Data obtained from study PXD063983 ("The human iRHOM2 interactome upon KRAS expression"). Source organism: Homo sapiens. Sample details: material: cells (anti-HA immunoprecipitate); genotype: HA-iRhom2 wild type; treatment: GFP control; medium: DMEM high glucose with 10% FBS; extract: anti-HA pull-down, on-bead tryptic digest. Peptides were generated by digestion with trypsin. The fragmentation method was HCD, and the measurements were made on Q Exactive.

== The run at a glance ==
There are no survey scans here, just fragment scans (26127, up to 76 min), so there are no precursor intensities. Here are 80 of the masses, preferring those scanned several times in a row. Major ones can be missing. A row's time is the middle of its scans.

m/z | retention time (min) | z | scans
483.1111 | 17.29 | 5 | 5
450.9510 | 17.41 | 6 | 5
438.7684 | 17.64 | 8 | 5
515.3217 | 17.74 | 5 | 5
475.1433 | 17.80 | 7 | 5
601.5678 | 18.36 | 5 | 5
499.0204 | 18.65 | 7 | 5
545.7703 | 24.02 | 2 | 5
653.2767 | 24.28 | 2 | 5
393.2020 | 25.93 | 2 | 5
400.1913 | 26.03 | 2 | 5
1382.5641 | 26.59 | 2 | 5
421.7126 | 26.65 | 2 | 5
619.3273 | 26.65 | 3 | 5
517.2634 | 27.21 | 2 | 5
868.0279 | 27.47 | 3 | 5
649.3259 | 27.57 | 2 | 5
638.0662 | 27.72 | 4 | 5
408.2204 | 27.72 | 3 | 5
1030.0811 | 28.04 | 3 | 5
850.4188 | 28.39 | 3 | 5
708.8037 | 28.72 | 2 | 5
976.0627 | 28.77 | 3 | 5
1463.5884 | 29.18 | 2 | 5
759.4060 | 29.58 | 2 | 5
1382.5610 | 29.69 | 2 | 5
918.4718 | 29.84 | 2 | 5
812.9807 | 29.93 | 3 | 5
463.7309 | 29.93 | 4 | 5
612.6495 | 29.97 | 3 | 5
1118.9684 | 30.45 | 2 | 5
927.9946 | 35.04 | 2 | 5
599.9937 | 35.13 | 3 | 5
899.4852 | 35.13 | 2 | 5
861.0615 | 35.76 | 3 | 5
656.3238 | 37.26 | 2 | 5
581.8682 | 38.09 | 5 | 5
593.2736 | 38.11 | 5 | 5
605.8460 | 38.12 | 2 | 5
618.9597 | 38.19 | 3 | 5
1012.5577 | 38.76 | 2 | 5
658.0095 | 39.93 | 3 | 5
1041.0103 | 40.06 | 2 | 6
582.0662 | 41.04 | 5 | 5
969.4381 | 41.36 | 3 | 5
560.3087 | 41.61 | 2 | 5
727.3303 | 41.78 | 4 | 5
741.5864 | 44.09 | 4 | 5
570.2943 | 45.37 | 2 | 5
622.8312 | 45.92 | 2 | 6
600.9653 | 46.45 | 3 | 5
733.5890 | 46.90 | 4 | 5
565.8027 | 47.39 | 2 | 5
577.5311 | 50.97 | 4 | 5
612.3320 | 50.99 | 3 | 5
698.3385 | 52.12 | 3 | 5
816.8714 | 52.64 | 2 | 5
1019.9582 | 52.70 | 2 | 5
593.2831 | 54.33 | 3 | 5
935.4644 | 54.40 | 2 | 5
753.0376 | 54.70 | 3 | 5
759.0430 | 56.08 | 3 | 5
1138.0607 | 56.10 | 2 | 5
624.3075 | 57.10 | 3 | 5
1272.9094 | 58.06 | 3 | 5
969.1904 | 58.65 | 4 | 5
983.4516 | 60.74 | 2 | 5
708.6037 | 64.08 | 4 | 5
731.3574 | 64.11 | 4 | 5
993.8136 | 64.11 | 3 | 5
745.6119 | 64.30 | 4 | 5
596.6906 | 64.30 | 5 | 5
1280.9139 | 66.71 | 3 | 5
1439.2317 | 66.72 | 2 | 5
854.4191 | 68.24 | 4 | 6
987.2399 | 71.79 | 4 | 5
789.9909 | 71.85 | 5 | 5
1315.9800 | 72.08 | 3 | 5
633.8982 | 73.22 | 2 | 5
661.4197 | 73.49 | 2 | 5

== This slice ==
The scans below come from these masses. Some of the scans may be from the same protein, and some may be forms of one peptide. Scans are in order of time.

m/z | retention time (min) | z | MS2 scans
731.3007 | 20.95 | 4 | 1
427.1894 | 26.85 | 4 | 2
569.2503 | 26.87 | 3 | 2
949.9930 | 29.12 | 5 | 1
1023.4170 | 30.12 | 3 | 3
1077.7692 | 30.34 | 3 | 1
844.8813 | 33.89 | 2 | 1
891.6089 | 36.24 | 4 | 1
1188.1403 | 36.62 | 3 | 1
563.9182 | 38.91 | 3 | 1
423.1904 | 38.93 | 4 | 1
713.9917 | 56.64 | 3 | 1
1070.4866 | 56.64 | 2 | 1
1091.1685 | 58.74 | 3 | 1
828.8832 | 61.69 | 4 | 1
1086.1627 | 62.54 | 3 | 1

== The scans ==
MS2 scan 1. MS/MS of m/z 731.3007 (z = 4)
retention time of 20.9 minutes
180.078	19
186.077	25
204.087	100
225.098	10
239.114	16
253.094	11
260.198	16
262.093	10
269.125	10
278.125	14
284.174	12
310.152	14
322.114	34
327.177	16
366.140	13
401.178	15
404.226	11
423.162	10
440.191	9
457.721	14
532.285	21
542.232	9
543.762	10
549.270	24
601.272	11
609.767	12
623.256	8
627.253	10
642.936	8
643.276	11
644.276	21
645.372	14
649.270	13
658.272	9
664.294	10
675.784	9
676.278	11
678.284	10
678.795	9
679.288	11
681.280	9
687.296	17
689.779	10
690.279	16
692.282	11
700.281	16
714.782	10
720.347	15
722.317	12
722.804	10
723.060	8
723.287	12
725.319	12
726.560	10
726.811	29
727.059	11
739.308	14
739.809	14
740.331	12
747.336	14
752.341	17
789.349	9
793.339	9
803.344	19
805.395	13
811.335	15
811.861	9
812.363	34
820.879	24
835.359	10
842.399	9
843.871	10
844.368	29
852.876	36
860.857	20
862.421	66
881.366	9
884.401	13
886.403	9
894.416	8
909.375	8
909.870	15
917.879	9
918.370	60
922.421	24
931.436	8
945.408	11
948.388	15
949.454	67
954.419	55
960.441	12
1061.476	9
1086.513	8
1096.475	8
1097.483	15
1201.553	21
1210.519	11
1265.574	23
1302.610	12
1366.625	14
Peaks accounted for: 186.077: ox HexNAc-H2O; 204.087: ox HexNAc; 260.198: y2+; 322.114: b3-NH3+; 366.140: ox HexHexNAc; 423.162: b4-NH3+; 440.191: b4+; 549.270: y4+; 627.253: b6-NH3+; 644.276: b6+; 664.294: y5+; 714.782: b12-NH3++; 720.347: y12-CH4SO++; 723.287: b12++; 740.331: b7-NH3+; 747.336: y6-CH4SO+; 752.341: y12++; 811.335: y6+; 852.876: Y0++; 884.401: y7-CH4SO+; 894.416: b8+; 948.388: y7+; 954.419: Y1++; 1061.476: y8+; 1265.574: y10+; 1302.610: y11-CH4SO+; 1366.625: y11+
Candidate: SN(HexNAc2Hex5)HTGFLHM(ox)DC(cam)EIK as its M+1 isotope, probable, 90%
Protein: Inactive rhomboid protein 2 (RHBDF2, Q6PJF5)

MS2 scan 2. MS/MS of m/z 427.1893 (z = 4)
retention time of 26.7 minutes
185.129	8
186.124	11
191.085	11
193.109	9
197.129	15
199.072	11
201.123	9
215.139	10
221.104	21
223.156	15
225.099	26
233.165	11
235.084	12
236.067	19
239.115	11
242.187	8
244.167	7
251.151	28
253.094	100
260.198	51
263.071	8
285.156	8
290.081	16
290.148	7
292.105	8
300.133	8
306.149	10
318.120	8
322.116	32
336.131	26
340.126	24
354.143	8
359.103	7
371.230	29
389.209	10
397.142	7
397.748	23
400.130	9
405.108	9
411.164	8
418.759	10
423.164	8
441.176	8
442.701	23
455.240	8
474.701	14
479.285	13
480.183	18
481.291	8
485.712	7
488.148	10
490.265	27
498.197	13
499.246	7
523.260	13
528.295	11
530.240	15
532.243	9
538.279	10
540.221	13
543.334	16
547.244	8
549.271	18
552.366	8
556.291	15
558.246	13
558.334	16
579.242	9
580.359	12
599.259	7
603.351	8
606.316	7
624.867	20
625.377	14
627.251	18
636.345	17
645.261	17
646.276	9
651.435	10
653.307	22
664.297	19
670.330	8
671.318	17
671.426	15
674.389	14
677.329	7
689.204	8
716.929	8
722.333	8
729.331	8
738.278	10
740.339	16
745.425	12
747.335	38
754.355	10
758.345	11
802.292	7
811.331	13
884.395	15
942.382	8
Peaks accounted for: 242.187: y2-H2O+; 260.198: y2+; 322.116: b3-H2O+; 336.131: int(N(deam)HT-H2O); 340.126: b3+; 354.143: int(N(deam)HT); 371.230: y3-H2O+; 400.130: int(HM(ox)D); 405.108: int(DC(cam)E); 411.164: int(N(deam)HTG); 423.164: b4-H2O+; 441.176: b4+; 442.701: y7-CH4SO++; 455.240: int(GFLH); 474.701: y7++; 480.183: b5-H2O+; 498.197: b5+; 532.243: y4-NH3+; 549.271: y4+; 579.242: b10++; 627.251: b6-H2O+; 645.261: b6+; 646.276: y5-H2O+; 664.297: y5+; 740.339: b7-H2O+; 747.335: y6-CH4SO+; 758.345: b7+; 811.331: y6+; 884.395: y7-CH4SO+
Candidate: SN(deam)HTGFLHM(ox)DC(cam)EIK, probable, 95%
Protein: Inactive rhomboid protein 2 (RHBDF2, Q6PJF5)

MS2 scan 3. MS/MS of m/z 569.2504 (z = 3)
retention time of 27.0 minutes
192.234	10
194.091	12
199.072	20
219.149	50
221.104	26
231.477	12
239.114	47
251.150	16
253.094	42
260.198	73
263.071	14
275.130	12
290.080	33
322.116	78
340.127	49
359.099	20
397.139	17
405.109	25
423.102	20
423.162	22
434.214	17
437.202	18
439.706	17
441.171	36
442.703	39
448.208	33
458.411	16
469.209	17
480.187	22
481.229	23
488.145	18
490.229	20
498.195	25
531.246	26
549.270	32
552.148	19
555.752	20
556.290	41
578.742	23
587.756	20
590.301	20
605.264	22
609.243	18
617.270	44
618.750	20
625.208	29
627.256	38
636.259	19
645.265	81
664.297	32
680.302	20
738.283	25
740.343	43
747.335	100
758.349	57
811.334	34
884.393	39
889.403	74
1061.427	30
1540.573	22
The same neutral mass as scan 2, at another charge and at about the same time. Recurring here: that scan's b4+, b5+, b6+, b7+, y2+, y4+, y5+ and y6+.
Peaks accounted for: 260.198: y2+; 322.116: b3-H2O+; 340.127: b3+; 405.109: int(DC(cam)E); 423.102: int(M(ox)DC(cam)); 423.162: b4-H2O+; 441.171: b4+; 448.208: b8++; 480.187: b5-H2O+; 498.195: b5+; 531.246: y8++; 549.270: y4+; 552.148: int(M(ox)DC(cam)E); 617.270: a6+; 627.256: b6-H2O+; 645.265: b6+; 664.297: y5+; 740.343: b7-H2O+; 747.335: y6-CH4SO+; 758.349: b7+; 811.334: y6+; 884.393: y7-CH4SO+
Candidate: SN(deam)HTGFLHM(ox)DC(cam)EIK, probable, 95%
Protein: Inactive rhomboid protein 2 (RHBDF2, Q6PJF5)

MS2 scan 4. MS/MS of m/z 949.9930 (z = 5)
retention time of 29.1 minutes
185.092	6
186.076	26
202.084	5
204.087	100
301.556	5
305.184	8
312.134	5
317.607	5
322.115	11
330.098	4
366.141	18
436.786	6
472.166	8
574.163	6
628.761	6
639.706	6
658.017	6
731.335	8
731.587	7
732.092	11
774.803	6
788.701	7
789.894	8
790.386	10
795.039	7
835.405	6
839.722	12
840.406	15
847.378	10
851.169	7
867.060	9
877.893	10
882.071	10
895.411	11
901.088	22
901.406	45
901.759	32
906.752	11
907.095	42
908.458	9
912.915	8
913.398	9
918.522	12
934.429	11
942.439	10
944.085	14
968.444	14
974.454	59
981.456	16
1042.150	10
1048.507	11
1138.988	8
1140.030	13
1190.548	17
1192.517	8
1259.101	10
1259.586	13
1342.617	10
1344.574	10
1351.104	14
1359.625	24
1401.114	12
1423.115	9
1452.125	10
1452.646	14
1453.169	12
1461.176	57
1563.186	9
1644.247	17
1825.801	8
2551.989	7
Peaks accounted for: 186.076: ox HexNAc-H2O; 202.084: b2+; 204.087: ox HexNAc; 305.184: y3+; 322.115: b3-NH3+; 366.141: ox HexHexNAc; 789.894: y13++; 839.722: y21+++; 847.378: y14++; 906.752: Y0+++; 907.095: Y0+++ M+1; 912.915: y15++; 942.439: b16++; 974.454: y8-NH3+; 981.456: y16++; 1042.150: Y2+++; 1048.507: y9+; 1140.030: y19++; 1190.548: y20++; 1259.101: y21++; 1359.625: Y0++; 1461.176: Y1++
Candidate: SN(HexNAc2Hex10)HTGFLHMDC(cam)EIKGRPC(cam)C(cam)IGTK as its M+1 isotope, probable, 90%
Protein: Inactive rhomboid protein 2 (RHBDF2, Q6PJF5)

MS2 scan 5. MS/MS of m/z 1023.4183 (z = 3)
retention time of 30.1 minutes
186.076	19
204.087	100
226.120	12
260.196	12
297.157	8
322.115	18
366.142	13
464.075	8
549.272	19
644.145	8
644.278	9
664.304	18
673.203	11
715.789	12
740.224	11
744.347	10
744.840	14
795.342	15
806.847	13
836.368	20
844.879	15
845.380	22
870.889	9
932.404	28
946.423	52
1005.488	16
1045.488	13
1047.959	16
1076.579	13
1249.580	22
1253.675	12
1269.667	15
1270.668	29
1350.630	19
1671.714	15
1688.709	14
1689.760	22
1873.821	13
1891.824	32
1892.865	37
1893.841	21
Peaks accounted for: 186.076: ox HexNAc-H2O; 204.087: ox HexNAc; 260.196: y2+; 322.115: b3-NH3+; 366.142: ox HexHexNAc; 549.272: y4+; 644.278: b6+; 664.304: y5+; 744.347: y12++; 795.342: y6+; 844.879: Y0++; 845.380: Y0++ M+1; 932.404: y7+; 946.423: Y1++; 1045.488: y8+; 1047.959: Y2++; 1249.580: y10+; 1350.630: y11+
Candidate: SN(HexNAc2Hex6)HTGFLHMDC(cam)EIK as its M+1 isotope, probable, 90%
Protein: Inactive rhomboid protein 2 (RHBDF2, Q6PJF5)

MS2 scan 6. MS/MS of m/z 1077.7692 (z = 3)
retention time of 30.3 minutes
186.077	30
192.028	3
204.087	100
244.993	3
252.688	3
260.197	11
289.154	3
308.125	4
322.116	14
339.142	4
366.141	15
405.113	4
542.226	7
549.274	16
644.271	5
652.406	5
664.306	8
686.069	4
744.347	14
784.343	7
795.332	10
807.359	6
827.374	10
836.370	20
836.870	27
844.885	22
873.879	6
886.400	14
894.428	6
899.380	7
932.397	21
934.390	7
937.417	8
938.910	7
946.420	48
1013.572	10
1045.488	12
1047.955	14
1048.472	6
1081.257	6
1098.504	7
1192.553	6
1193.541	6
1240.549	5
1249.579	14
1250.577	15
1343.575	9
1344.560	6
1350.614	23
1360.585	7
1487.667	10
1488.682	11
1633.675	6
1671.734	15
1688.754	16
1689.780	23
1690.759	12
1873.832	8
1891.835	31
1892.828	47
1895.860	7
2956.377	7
Peaks accounted for: 186.077: ox HexNAc-H2O; 204.087: ox HexNAc; 260.197: y2+; 322.116: b3-NH3+; 339.142: b3+; 366.141: ox HexHexNAc; 549.274: y4+; 644.271: b6+; 664.306: y5+; 744.347: y12++; 795.332: y6+; 844.885: Y0++; 894.428: b8+; 932.397: y7+; 946.420: Y1++; 1045.488: y8+; 1047.955: Y2++; 1192.553: y9+; 1249.579: y10+; 1250.577: y10+ M+1; 1350.614: y11+; 1487.667: y12+; 1488.682: y12+ M+1; 1688.754: Y0+; 1891.835: Y1+; 1892.828: Y1+ M+1
Candidate: SN(HexNAc2Hex7)HTGFLHMDC(cam)EIK as its M+2 isotope, probable, 90%
Protein: Inactive rhomboid protein 2 (RHBDF2, Q6PJF5)

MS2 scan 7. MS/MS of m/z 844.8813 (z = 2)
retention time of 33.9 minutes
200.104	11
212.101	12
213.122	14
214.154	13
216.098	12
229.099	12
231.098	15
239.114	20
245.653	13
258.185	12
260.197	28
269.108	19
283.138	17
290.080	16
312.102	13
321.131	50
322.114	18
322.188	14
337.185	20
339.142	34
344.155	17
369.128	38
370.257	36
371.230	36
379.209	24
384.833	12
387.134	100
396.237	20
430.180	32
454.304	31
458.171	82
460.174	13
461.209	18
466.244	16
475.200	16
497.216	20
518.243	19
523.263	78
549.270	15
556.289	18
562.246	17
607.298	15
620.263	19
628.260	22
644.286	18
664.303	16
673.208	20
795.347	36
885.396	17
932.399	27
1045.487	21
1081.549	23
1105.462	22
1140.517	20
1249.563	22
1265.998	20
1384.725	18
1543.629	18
Compared with scan 2, this peptide measures about 16.98 Da lighter. Recurring here: that scan's y2+, y4+ and y5+.
Peaks accounted for: 260.197: y2+; 321.131: b3-H2O+; 322.114: b3-NH3+; 339.142: b3+; 371.230: y3-H2O+; 497.216: b5+; 549.270: y4+; 562.246: b10-NH3++; 644.286: b6+; 664.303: y5+; 795.347: y6+; 932.399: y7+; 1045.487: y8+; 1249.563: y10+
Candidate: SNHTGFLHMDC(cam)EIK, confident, 99%
Protein: Inactive rhomboid protein 2 (RHBDF2, Q6PJF5)

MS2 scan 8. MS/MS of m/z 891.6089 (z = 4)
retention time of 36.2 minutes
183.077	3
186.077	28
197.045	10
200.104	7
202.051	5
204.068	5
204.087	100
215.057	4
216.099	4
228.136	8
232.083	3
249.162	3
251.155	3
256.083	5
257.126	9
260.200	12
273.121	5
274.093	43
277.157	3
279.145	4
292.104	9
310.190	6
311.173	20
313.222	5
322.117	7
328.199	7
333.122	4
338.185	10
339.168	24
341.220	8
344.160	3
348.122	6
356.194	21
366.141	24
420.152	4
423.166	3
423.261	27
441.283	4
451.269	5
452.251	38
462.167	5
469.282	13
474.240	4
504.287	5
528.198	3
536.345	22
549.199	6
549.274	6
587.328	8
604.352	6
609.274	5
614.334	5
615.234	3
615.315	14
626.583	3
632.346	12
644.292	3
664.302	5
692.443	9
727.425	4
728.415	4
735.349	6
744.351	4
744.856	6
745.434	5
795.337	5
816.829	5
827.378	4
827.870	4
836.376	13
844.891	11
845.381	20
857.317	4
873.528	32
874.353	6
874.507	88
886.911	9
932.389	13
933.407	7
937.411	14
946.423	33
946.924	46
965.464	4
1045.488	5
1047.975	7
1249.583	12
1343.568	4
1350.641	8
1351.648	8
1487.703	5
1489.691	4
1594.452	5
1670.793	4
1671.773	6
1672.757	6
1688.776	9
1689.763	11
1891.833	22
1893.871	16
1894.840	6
Peaks accounted for: 186.077: ox HexNAc-H2O; 204.087: ox HexNAc; 260.200: y2+; 274.093: ox NeuAc-H2O; 292.104: ox NeuAc; 322.117: b3-NH3+; 366.141: ox HexHexNAc; 423.166: b4-NH3+; 528.198: ox Hex2HexNAc; 549.274: y4+; 664.302: y5+; 735.349: y12-H2O++; 744.351: y12++; 744.856: y12++ M+1; 795.337: y6+; 844.891: Y0++; 946.423: Y1++; 946.924: Y1++ M+1; 1045.488: y8+; 1047.975: Y2++; 1249.583: y10+; 1350.641: y11+; 1351.648: y11+ M+1; 1487.703: y12+; 1688.776: Y0+; 1891.833: Y1+
Candidate: SN(HexNAc3Hex6NeuAc1)HTGFLHMDC(cam)EIK as its M+2 isotope, probable, 90%
Protein: Inactive rhomboid protein 2 (RHBDF2, Q6PJF5)

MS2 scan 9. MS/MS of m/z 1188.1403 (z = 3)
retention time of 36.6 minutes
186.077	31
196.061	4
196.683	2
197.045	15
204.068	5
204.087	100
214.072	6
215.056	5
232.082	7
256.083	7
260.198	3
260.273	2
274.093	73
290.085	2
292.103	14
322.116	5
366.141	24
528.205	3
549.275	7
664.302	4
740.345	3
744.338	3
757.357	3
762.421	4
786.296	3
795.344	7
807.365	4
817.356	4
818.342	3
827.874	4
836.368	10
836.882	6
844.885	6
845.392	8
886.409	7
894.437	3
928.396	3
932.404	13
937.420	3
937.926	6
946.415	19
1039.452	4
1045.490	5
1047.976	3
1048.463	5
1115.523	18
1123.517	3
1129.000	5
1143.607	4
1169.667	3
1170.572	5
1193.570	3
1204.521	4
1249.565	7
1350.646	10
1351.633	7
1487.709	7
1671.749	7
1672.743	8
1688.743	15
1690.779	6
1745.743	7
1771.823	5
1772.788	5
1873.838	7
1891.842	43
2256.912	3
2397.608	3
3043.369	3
Peaks accounted for: 186.077: ox HexNAc-H2O; 204.087: ox HexNAc; 260.198: y2+; 274.093: ox NeuAc-H2O; 290.085: int(C(cam)E); 292.103: ox NeuAc; 322.116: b3-NH3+; 366.141: ox HexHexNAc; 549.275: y4+; 664.302: y5+; 740.345: b7-NH3+; 744.338: y12++; 757.357: b7+; 795.344: y6+; 844.885: Y0++; 845.392: Y0++ M+1; 894.437: b8+; 932.404: y7+; 946.415: Y1++; 1045.490: y8+; 1047.976: Y2++; 1129.000: Y3++; 1249.565: y10+; 1688.743: Y0+; 1891.842: Y1+
Candidate: SN(HexNAc3Hex6NeuAc1)HTGFLHMDC(cam)EIK as its M+1 isotope, probable, 90%
Protein: Inactive rhomboid protein 2 (RHBDF2, Q6PJF5)

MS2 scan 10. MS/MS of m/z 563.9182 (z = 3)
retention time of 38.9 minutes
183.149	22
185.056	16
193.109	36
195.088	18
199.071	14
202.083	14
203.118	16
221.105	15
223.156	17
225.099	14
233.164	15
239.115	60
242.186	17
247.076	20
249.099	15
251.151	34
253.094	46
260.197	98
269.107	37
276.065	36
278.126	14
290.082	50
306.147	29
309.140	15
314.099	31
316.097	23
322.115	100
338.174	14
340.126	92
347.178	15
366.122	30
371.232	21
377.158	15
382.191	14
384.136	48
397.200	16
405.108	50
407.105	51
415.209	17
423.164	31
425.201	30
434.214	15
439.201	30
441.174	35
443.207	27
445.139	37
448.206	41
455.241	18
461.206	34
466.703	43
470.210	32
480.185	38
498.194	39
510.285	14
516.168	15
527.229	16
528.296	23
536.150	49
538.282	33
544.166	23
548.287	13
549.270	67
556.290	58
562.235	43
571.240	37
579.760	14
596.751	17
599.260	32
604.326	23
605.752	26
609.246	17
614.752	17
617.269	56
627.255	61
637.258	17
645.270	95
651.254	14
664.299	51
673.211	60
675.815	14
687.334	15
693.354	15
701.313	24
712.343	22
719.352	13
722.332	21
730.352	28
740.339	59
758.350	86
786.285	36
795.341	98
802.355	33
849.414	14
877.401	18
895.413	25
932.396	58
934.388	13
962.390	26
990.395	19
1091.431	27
Against scan 7, the neutral mass is about 0.98 Da heavier. Recurring here: scan 7's y2+, y4+, y5+, y6+ and y7+. Shifted by that mass: that scan's b3+ to 340.126, b5+ to 498.194, b6+ to 645.270.
Peaks accounted for: 185.056: b2-H2O+; 221.105: int(HT-H2O); 223.156: int(LH-CO); 225.099: int(N(deam)H-CO); 239.115: int(HT); 242.186: y2-H2O+; 247.076: int(MD); 251.151: int(LH); 253.094: int(N(deam)H); 260.197: y2+; 269.107: int(HM); 276.065: int(DC(cam)); 290.082: int(C(cam)E); 306.147: int(TGF); 322.115: b3-H2O+; 340.126: b3+; 371.232: y3-H2O+; 382.191: int(LHM); 384.136: int(HMD); 405.108: int(DC(cam)E); 407.105: int(MDC(cam)); 423.164: b4-H2O+; 439.201: b8-H2O++; 441.174: b4+; 443.207: int(HTGF); 448.206: b8++; 455.241: int(GFLH); 466.703: y7++; 480.185: b5-H2O+; 498.194: b5+; 536.150: int(MDC(cam)E); 544.166: int(HMDC(cam)); 549.270: y4+; 562.235: b10-H2O++; 571.240: b10++; 617.269: a6+; 627.255: b6-H2O+; 645.270: b6+; 651.254: b11++; 664.299: y5+; 675.815: y11++; 730.352: a7+; 740.339: b7-H2O+; 758.350: b7+; 795.341: y6+; 877.401: b8-H2O+; 895.413: b8+; 932.396: y7+
Candidate: SN(deam)HTGFLHMDC(cam)EIK, probable, 95%
Protein: Inactive rhomboid protein 2 (RHBDF2, Q6PJF5)

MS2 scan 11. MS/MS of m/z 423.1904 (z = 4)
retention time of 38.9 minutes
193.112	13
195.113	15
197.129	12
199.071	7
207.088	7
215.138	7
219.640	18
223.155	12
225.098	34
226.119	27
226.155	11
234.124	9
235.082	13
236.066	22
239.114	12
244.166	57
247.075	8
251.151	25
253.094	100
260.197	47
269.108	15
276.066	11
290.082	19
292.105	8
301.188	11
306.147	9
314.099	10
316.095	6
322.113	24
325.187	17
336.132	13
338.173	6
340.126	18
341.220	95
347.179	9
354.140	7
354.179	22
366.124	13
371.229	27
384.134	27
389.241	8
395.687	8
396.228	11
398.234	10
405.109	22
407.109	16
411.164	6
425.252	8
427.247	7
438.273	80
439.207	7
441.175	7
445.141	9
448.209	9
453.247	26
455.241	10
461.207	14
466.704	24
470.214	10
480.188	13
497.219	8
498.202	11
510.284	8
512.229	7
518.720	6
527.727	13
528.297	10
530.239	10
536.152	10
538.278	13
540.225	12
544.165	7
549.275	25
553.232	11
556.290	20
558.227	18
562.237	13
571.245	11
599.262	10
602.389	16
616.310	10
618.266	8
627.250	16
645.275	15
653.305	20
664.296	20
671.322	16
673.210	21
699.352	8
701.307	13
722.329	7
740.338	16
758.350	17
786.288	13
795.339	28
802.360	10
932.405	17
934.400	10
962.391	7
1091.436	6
Same neutral mass as scan 10, at another charge and at about the same time. Recurring here: scan 10's b8++, b10++, y2+, y4+, y5+, y6+, y7+ and y7++.
Peaks accounted for: 260.197: y2+; 306.147: int(TGF); 322.113: b3-H2O+; 336.132: int(N(deam)HT-H2O); 340.126: b3+; 354.140: int(N(deam)HT); 371.229: y3-H2O+; 384.134: int(HMD); 389.241: y3+; 405.109: int(DC(cam)E); 407.109: int(MDC(cam)); 411.164: int(N(deam)HTG); 439.207: b8-H2O++; 441.175: b4+; 448.209: b8++; 455.241: int(GFLH); 466.704: y7++; 480.188: b5-H2O+; 497.219: int(LHMD); 498.202: b5+; 536.152: int(MDC(cam)E); 544.165: int(HMDC(cam)); 549.275: y4+; 562.237: b10-H2O++; 571.245: b10++; 627.250: b6-H2O+; 645.275: b6+; 664.296: y5+; 740.338: b7-H2O+; 758.350: b7+; 795.339: y6+; 932.405: y7+
Candidate: SN(deam)HTGFLHMDC(cam)EIK, probable, 95%
Protein: Inactive rhomboid protein 2 (RHBDF2, Q6PJF5)

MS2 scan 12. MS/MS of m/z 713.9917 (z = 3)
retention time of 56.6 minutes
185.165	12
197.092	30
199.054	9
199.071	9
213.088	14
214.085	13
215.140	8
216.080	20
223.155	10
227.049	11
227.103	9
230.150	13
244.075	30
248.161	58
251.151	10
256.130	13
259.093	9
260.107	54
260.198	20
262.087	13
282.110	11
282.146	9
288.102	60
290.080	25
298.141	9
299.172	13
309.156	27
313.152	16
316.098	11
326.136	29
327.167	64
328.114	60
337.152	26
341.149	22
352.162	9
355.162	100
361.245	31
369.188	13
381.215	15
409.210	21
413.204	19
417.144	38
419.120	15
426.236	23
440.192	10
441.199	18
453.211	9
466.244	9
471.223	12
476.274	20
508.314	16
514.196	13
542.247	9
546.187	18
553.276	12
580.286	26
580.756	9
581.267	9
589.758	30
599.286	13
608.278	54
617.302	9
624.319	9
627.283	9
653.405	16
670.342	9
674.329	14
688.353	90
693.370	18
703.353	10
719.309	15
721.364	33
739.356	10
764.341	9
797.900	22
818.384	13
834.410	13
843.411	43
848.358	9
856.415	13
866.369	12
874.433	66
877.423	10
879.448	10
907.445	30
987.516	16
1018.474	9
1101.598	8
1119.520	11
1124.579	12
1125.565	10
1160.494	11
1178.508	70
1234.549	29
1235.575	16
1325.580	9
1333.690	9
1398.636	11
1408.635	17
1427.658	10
Peaks accounted for: 230.150: y2-H2O+; 248.161: y2+; 256.130: int(PAS); 260.107: a2+; 288.102: b2+; 298.141: int(EPA); 328.114: int(PDD); 361.245: y3+; 417.144: b3+; 441.199: int(PDDI); 471.223: int(PASSGA); 476.274: y4+; 514.196: int(WPDD); 542.247: int(PDDIT); 546.187: b4+; 670.342: y12++; 688.353: y6+; 797.900: y15++; 856.415: y7-H2O+; 874.433: y7+; 987.516: y8+; 1124.579: y9+
Candidate: (+26)-TC(cam)EEPASSGAHIWPDDITK, probable, 90%
Protein: Inactive rhomboid protein 2 (RHBDF2, Q6PJF5)

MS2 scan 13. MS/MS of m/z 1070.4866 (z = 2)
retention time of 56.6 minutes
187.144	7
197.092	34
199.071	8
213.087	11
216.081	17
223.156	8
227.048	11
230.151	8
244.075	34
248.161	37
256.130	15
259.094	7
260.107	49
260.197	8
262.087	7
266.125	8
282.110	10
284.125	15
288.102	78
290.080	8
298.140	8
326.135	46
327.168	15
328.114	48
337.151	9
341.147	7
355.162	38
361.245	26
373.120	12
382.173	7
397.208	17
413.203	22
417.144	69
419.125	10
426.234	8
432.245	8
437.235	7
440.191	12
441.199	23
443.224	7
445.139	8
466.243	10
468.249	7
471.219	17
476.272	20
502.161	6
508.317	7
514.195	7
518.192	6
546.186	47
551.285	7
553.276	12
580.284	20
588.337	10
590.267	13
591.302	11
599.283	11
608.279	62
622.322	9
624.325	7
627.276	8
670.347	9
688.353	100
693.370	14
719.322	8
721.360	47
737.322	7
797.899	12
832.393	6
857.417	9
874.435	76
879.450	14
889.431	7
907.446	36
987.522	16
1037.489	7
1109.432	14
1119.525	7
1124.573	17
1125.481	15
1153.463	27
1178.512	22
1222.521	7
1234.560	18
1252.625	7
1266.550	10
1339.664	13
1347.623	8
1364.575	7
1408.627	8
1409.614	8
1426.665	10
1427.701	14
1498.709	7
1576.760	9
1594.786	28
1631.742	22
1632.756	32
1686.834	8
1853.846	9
The same neutral mass as scan 12, in a different charge state and at about the same time. Shared peaks include scan 12's y3+, y4+, y6+, y7+, y8+, y9+, y12++ and y15++.
Peaks accounted for: 230.151: y2-H2O+; 248.161: y2+; 256.130: int(PAS); 260.107: a2+; 266.125: int(GAH); 288.102: b2+; 298.140: int(EPA); 328.114: int(PDD); 361.245: y3+; 417.144: b3+; 419.125: int(C(cam)EE); 441.199: int(PDDI); 471.219: int(PASSGA); 476.272: y4+; 514.195: int(WPDD); 518.192: a4+; 546.186: b4+; 591.302: y5+; 670.347: y12++; 688.353: y6+; 797.899: y15++; 857.417: y7-NH3+; 874.435: y7+; 987.522: y8+; 1124.573: y9+; 1153.463: b11+; 1252.625: y11+; 1266.550: b12+; 1339.664: y12+; 1576.760: y15-H2O+; 1594.786: y15+
Candidate: (+26)-TC(cam)EEPASSGAHIWPDDITK, probable, 90%
Protein: Inactive rhomboid protein 2 (RHBDF2, Q6PJF5)

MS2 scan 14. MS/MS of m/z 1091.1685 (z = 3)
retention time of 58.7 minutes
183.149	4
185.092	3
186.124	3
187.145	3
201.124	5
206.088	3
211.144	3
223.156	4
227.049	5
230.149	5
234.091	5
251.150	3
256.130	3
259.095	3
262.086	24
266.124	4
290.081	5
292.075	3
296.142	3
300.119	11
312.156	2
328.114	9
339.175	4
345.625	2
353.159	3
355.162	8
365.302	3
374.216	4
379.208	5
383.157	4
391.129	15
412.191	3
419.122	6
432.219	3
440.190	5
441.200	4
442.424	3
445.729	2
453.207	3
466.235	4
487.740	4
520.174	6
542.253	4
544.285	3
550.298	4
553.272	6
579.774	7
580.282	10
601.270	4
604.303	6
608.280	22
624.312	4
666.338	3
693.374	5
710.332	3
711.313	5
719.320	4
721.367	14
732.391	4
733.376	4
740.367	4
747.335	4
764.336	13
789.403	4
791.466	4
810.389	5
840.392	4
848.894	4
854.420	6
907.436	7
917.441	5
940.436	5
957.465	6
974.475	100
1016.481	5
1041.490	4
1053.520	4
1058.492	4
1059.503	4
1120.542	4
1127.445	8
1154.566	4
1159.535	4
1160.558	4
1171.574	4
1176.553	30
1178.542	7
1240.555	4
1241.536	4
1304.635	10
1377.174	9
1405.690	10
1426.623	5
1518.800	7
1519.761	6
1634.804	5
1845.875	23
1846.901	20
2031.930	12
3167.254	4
Peaks accounted for: 183.149: int(PI-CO); 211.144: int(PI); 223.156: int(HI-CO); 230.149: int(TK); 234.091: a2+; 251.150: int(HI); 256.130: int(PAS); 259.095: int(EE); 262.086: b2+; 266.124: int(GAH); 290.081: int(C(cam)E); 328.114: int(PDD); 353.159: int(SGAH); 374.216: y3+; 379.208: int(GAHI); 391.129: b3+; 419.122: int(C(cam)EE); 441.200: int(PDDI); 487.740: y8++; 520.174: b4+; 579.774: y9-H2O++; 601.270: int(PIC(cam)TE); 604.303: y5+; 764.336: y6+; 957.465: y8-NH3+; 974.475: y8+; 1016.481: y16++; 1127.445: b11+; 1159.535: y9-NH3+; 1176.553: y9+; 1304.635: y10+; 1405.690: y11+; 1426.623: b13+; 1518.800: y12+; 1845.875: y15+; 2031.930: y16+
Candidate: TC(cam)EEPASSGAHIWPDDITKW(ox)PIC(cam)TEQAR, likely, 75%
Protein: Inactive rhomboid protein 2 (RHBDF2, Q6PJF5), if the peptide is right

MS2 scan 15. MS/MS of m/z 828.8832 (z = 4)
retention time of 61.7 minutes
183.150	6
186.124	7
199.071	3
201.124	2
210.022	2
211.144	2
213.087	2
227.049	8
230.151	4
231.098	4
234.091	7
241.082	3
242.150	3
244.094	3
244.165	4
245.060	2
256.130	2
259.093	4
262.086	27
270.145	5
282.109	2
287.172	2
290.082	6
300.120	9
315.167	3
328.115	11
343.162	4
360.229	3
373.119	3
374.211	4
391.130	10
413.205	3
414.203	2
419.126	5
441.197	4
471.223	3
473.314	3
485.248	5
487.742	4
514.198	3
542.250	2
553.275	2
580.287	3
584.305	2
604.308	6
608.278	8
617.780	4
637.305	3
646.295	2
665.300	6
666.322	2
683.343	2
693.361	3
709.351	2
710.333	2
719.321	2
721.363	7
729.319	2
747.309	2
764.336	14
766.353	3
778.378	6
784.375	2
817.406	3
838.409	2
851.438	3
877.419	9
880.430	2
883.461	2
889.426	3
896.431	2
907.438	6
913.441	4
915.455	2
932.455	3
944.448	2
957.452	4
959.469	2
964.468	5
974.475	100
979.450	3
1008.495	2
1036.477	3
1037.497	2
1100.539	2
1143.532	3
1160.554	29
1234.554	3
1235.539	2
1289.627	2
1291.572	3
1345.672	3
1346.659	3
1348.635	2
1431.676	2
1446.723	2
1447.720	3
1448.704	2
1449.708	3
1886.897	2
Peaks accounted for: 183.150: int(PI-CO); 211.144: int(PI); 213.087: int(PD); 231.098: int(TE); 234.091: a2+; 241.082: int(EE-H2O); 256.130: int(PAS); 259.093: int(EE); 262.086: b2+; 287.172: int(TK(cam)); 290.082: int(C(cam)E); 328.115: int(PDD); 343.162: int(PASS); 373.119: b3-H2O+; 374.211: y3+; 391.130: b3+; 419.126: int(C(cam)EE); 441.197: int(PDDI); 471.223: int(PASSGA); 485.248: y4-H2O+; 487.742: y8++; 514.198: int(WPDD); 542.250: int(PDDIT); 604.308: y5+; 747.309: y6-NH3+; 764.336: y6+; 877.419: y7+; 957.452: y8-NH3+; 974.475: y8+; 1143.532: y9-NH3+; 1160.554: y9+; 1345.672: y10+; 1348.635: y23++; 1446.723: y11+; 1447.720: y11+ M+1; 1886.897: y15+
Candidate: TC(cam)EEPASSGAHIWPDDITK(cam)WPIC(cam)TEQAR, unlikely, 35%
Protein: Inactive rhomboid protein 2 (RHBDF2, Q6PJF5), if the peptide is right

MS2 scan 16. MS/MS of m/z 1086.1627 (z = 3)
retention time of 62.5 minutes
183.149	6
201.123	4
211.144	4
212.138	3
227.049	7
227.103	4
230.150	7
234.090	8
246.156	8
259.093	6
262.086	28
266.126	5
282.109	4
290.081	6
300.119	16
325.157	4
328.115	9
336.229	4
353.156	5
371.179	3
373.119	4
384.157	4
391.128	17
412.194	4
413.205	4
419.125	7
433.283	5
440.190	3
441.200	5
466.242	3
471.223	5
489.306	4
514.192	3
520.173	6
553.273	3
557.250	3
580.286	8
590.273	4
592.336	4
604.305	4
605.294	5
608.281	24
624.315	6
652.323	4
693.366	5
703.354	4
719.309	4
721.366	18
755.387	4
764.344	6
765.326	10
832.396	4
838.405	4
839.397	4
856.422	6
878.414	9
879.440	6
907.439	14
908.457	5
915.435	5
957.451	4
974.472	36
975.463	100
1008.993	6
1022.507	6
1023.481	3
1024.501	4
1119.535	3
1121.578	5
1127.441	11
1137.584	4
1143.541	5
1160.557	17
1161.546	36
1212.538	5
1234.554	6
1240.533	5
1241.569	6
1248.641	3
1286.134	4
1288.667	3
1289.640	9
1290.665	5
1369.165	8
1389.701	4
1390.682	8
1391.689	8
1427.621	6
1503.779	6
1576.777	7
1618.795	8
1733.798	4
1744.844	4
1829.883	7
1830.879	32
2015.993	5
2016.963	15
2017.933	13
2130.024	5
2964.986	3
Peaks accounted for: 183.149: int(PI-CO); 211.144: int(PI); 227.103: int(EP); 230.150: int(TK); 234.090: a2+; 246.156: y2+; 259.093: int(EE); 262.086: b2+; 266.126: int(GAH); 290.081: int(C(cam)E); 328.115: int(PDD); 371.179: int(PIC(cam)); 373.119: b3-H2O+; 391.128: b3+; 419.125: int(C(cam)EE); 441.200: int(PDDI); 471.223: int(PASSGA); 520.173: b4+; 605.294: y5+; 765.326: y6+; 878.414: y7+; 907.439: y15-NH3++; 957.451: y8-H2O+; 975.463: y8+; 1008.993: y16++; 1127.441: b11+; 1143.541: y9-H2O+; 1160.557: y19-H2O++; 1161.546: y9+; 1212.538: a12+; 1240.533: b12+; 1289.640: y10+; 1369.165: y24++; 1390.682: y11+; 1391.689: y11+ M+1; 1503.779: y12+; 1618.795: y13+; 1733.798: y14+; 1830.879: y15+; 2016.963: y16+; 2130.024: y17+
Candidate: TC(cam)EEPASSGAHIWPDDITKWPIC(cam)TEQ(deam)AR, probable, 95%
Protein: Inactive rhomboid protein 2 (RHBDF2, Q6PJF5)

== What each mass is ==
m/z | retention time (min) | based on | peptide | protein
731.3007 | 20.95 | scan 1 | SN(HexNAc2Hex5)HTGFLHM(ox)DC(cam)EIK as its M+1 isotope | RHBDF2
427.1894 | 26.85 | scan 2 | SN(deam)HTGFLHM(ox)DC(cam)EIK | RHBDF2
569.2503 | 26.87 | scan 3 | SN(deam)HTGFLHM(ox)DC(cam)EIK | RHBDF2
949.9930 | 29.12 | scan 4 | SN(HexNAc2Hex10)HTGFLHMDC(cam)EIKGRPC(cam)C(cam)IGTK as its M+1 isotope | RHBDF2
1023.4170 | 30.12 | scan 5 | SN(HexNAc2Hex6)HTGFLHMDC(cam)EIK as its M+1 isotope | RHBDF2
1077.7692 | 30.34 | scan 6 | SN(HexNAc2Hex7)HTGFLHMDC(cam)EIK as its M+2 isotope | RHBDF2
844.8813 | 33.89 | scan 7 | SNHTGFLHMDC(cam)EIK | RHBDF2
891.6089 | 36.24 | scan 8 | SN(HexNAc3Hex6NeuAc1)HTGFLHMDC(cam)EIK as its M+2 isotope | RHBDF2
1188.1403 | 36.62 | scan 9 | SN(HexNAc3Hex6NeuAc1)HTGFLHMDC(cam)EIK as its M+1 isotope | RHBDF2
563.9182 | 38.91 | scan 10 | SN(deam)HTGFLHMDC(cam)EIK | RHBDF2
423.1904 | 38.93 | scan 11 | SN(deam)HTGFLHMDC(cam)EIK | RHBDF2
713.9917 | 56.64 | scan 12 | (+26)-TC(cam)EEPASSGAHIWPDDITK | RHBDF2
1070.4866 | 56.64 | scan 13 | (+26)-TC(cam)EEPASSGAHIWPDDITK | RHBDF2
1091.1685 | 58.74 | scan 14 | TC(cam)EEPASSGAHIWPDDITKW(ox)PIC(cam)TEQAR (uncertain) | RHBDF2, if the peptide is right
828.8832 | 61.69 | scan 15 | TC(cam)EEPASSGAHIWPDDITK(cam)WPIC(cam)TEQAR (only a guess) | RHBDF2, if the peptide is right
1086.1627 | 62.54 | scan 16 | TC(cam)EEPASSGAHIWPDDITKWPIC(cam)TEQ(deam)AR | RHBDF2

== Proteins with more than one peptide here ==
- Scans 1, 2, 3, 4, 5, 6, 7, 8, 9, 10, 11, 12, 13 and 16: 4 peptides of Inactive rhomboid protein 2 (RHBDF2, Q6PJF5). These scans cover residues 555-605 of its 856 residues. Scans 14 and 15 may belong here too.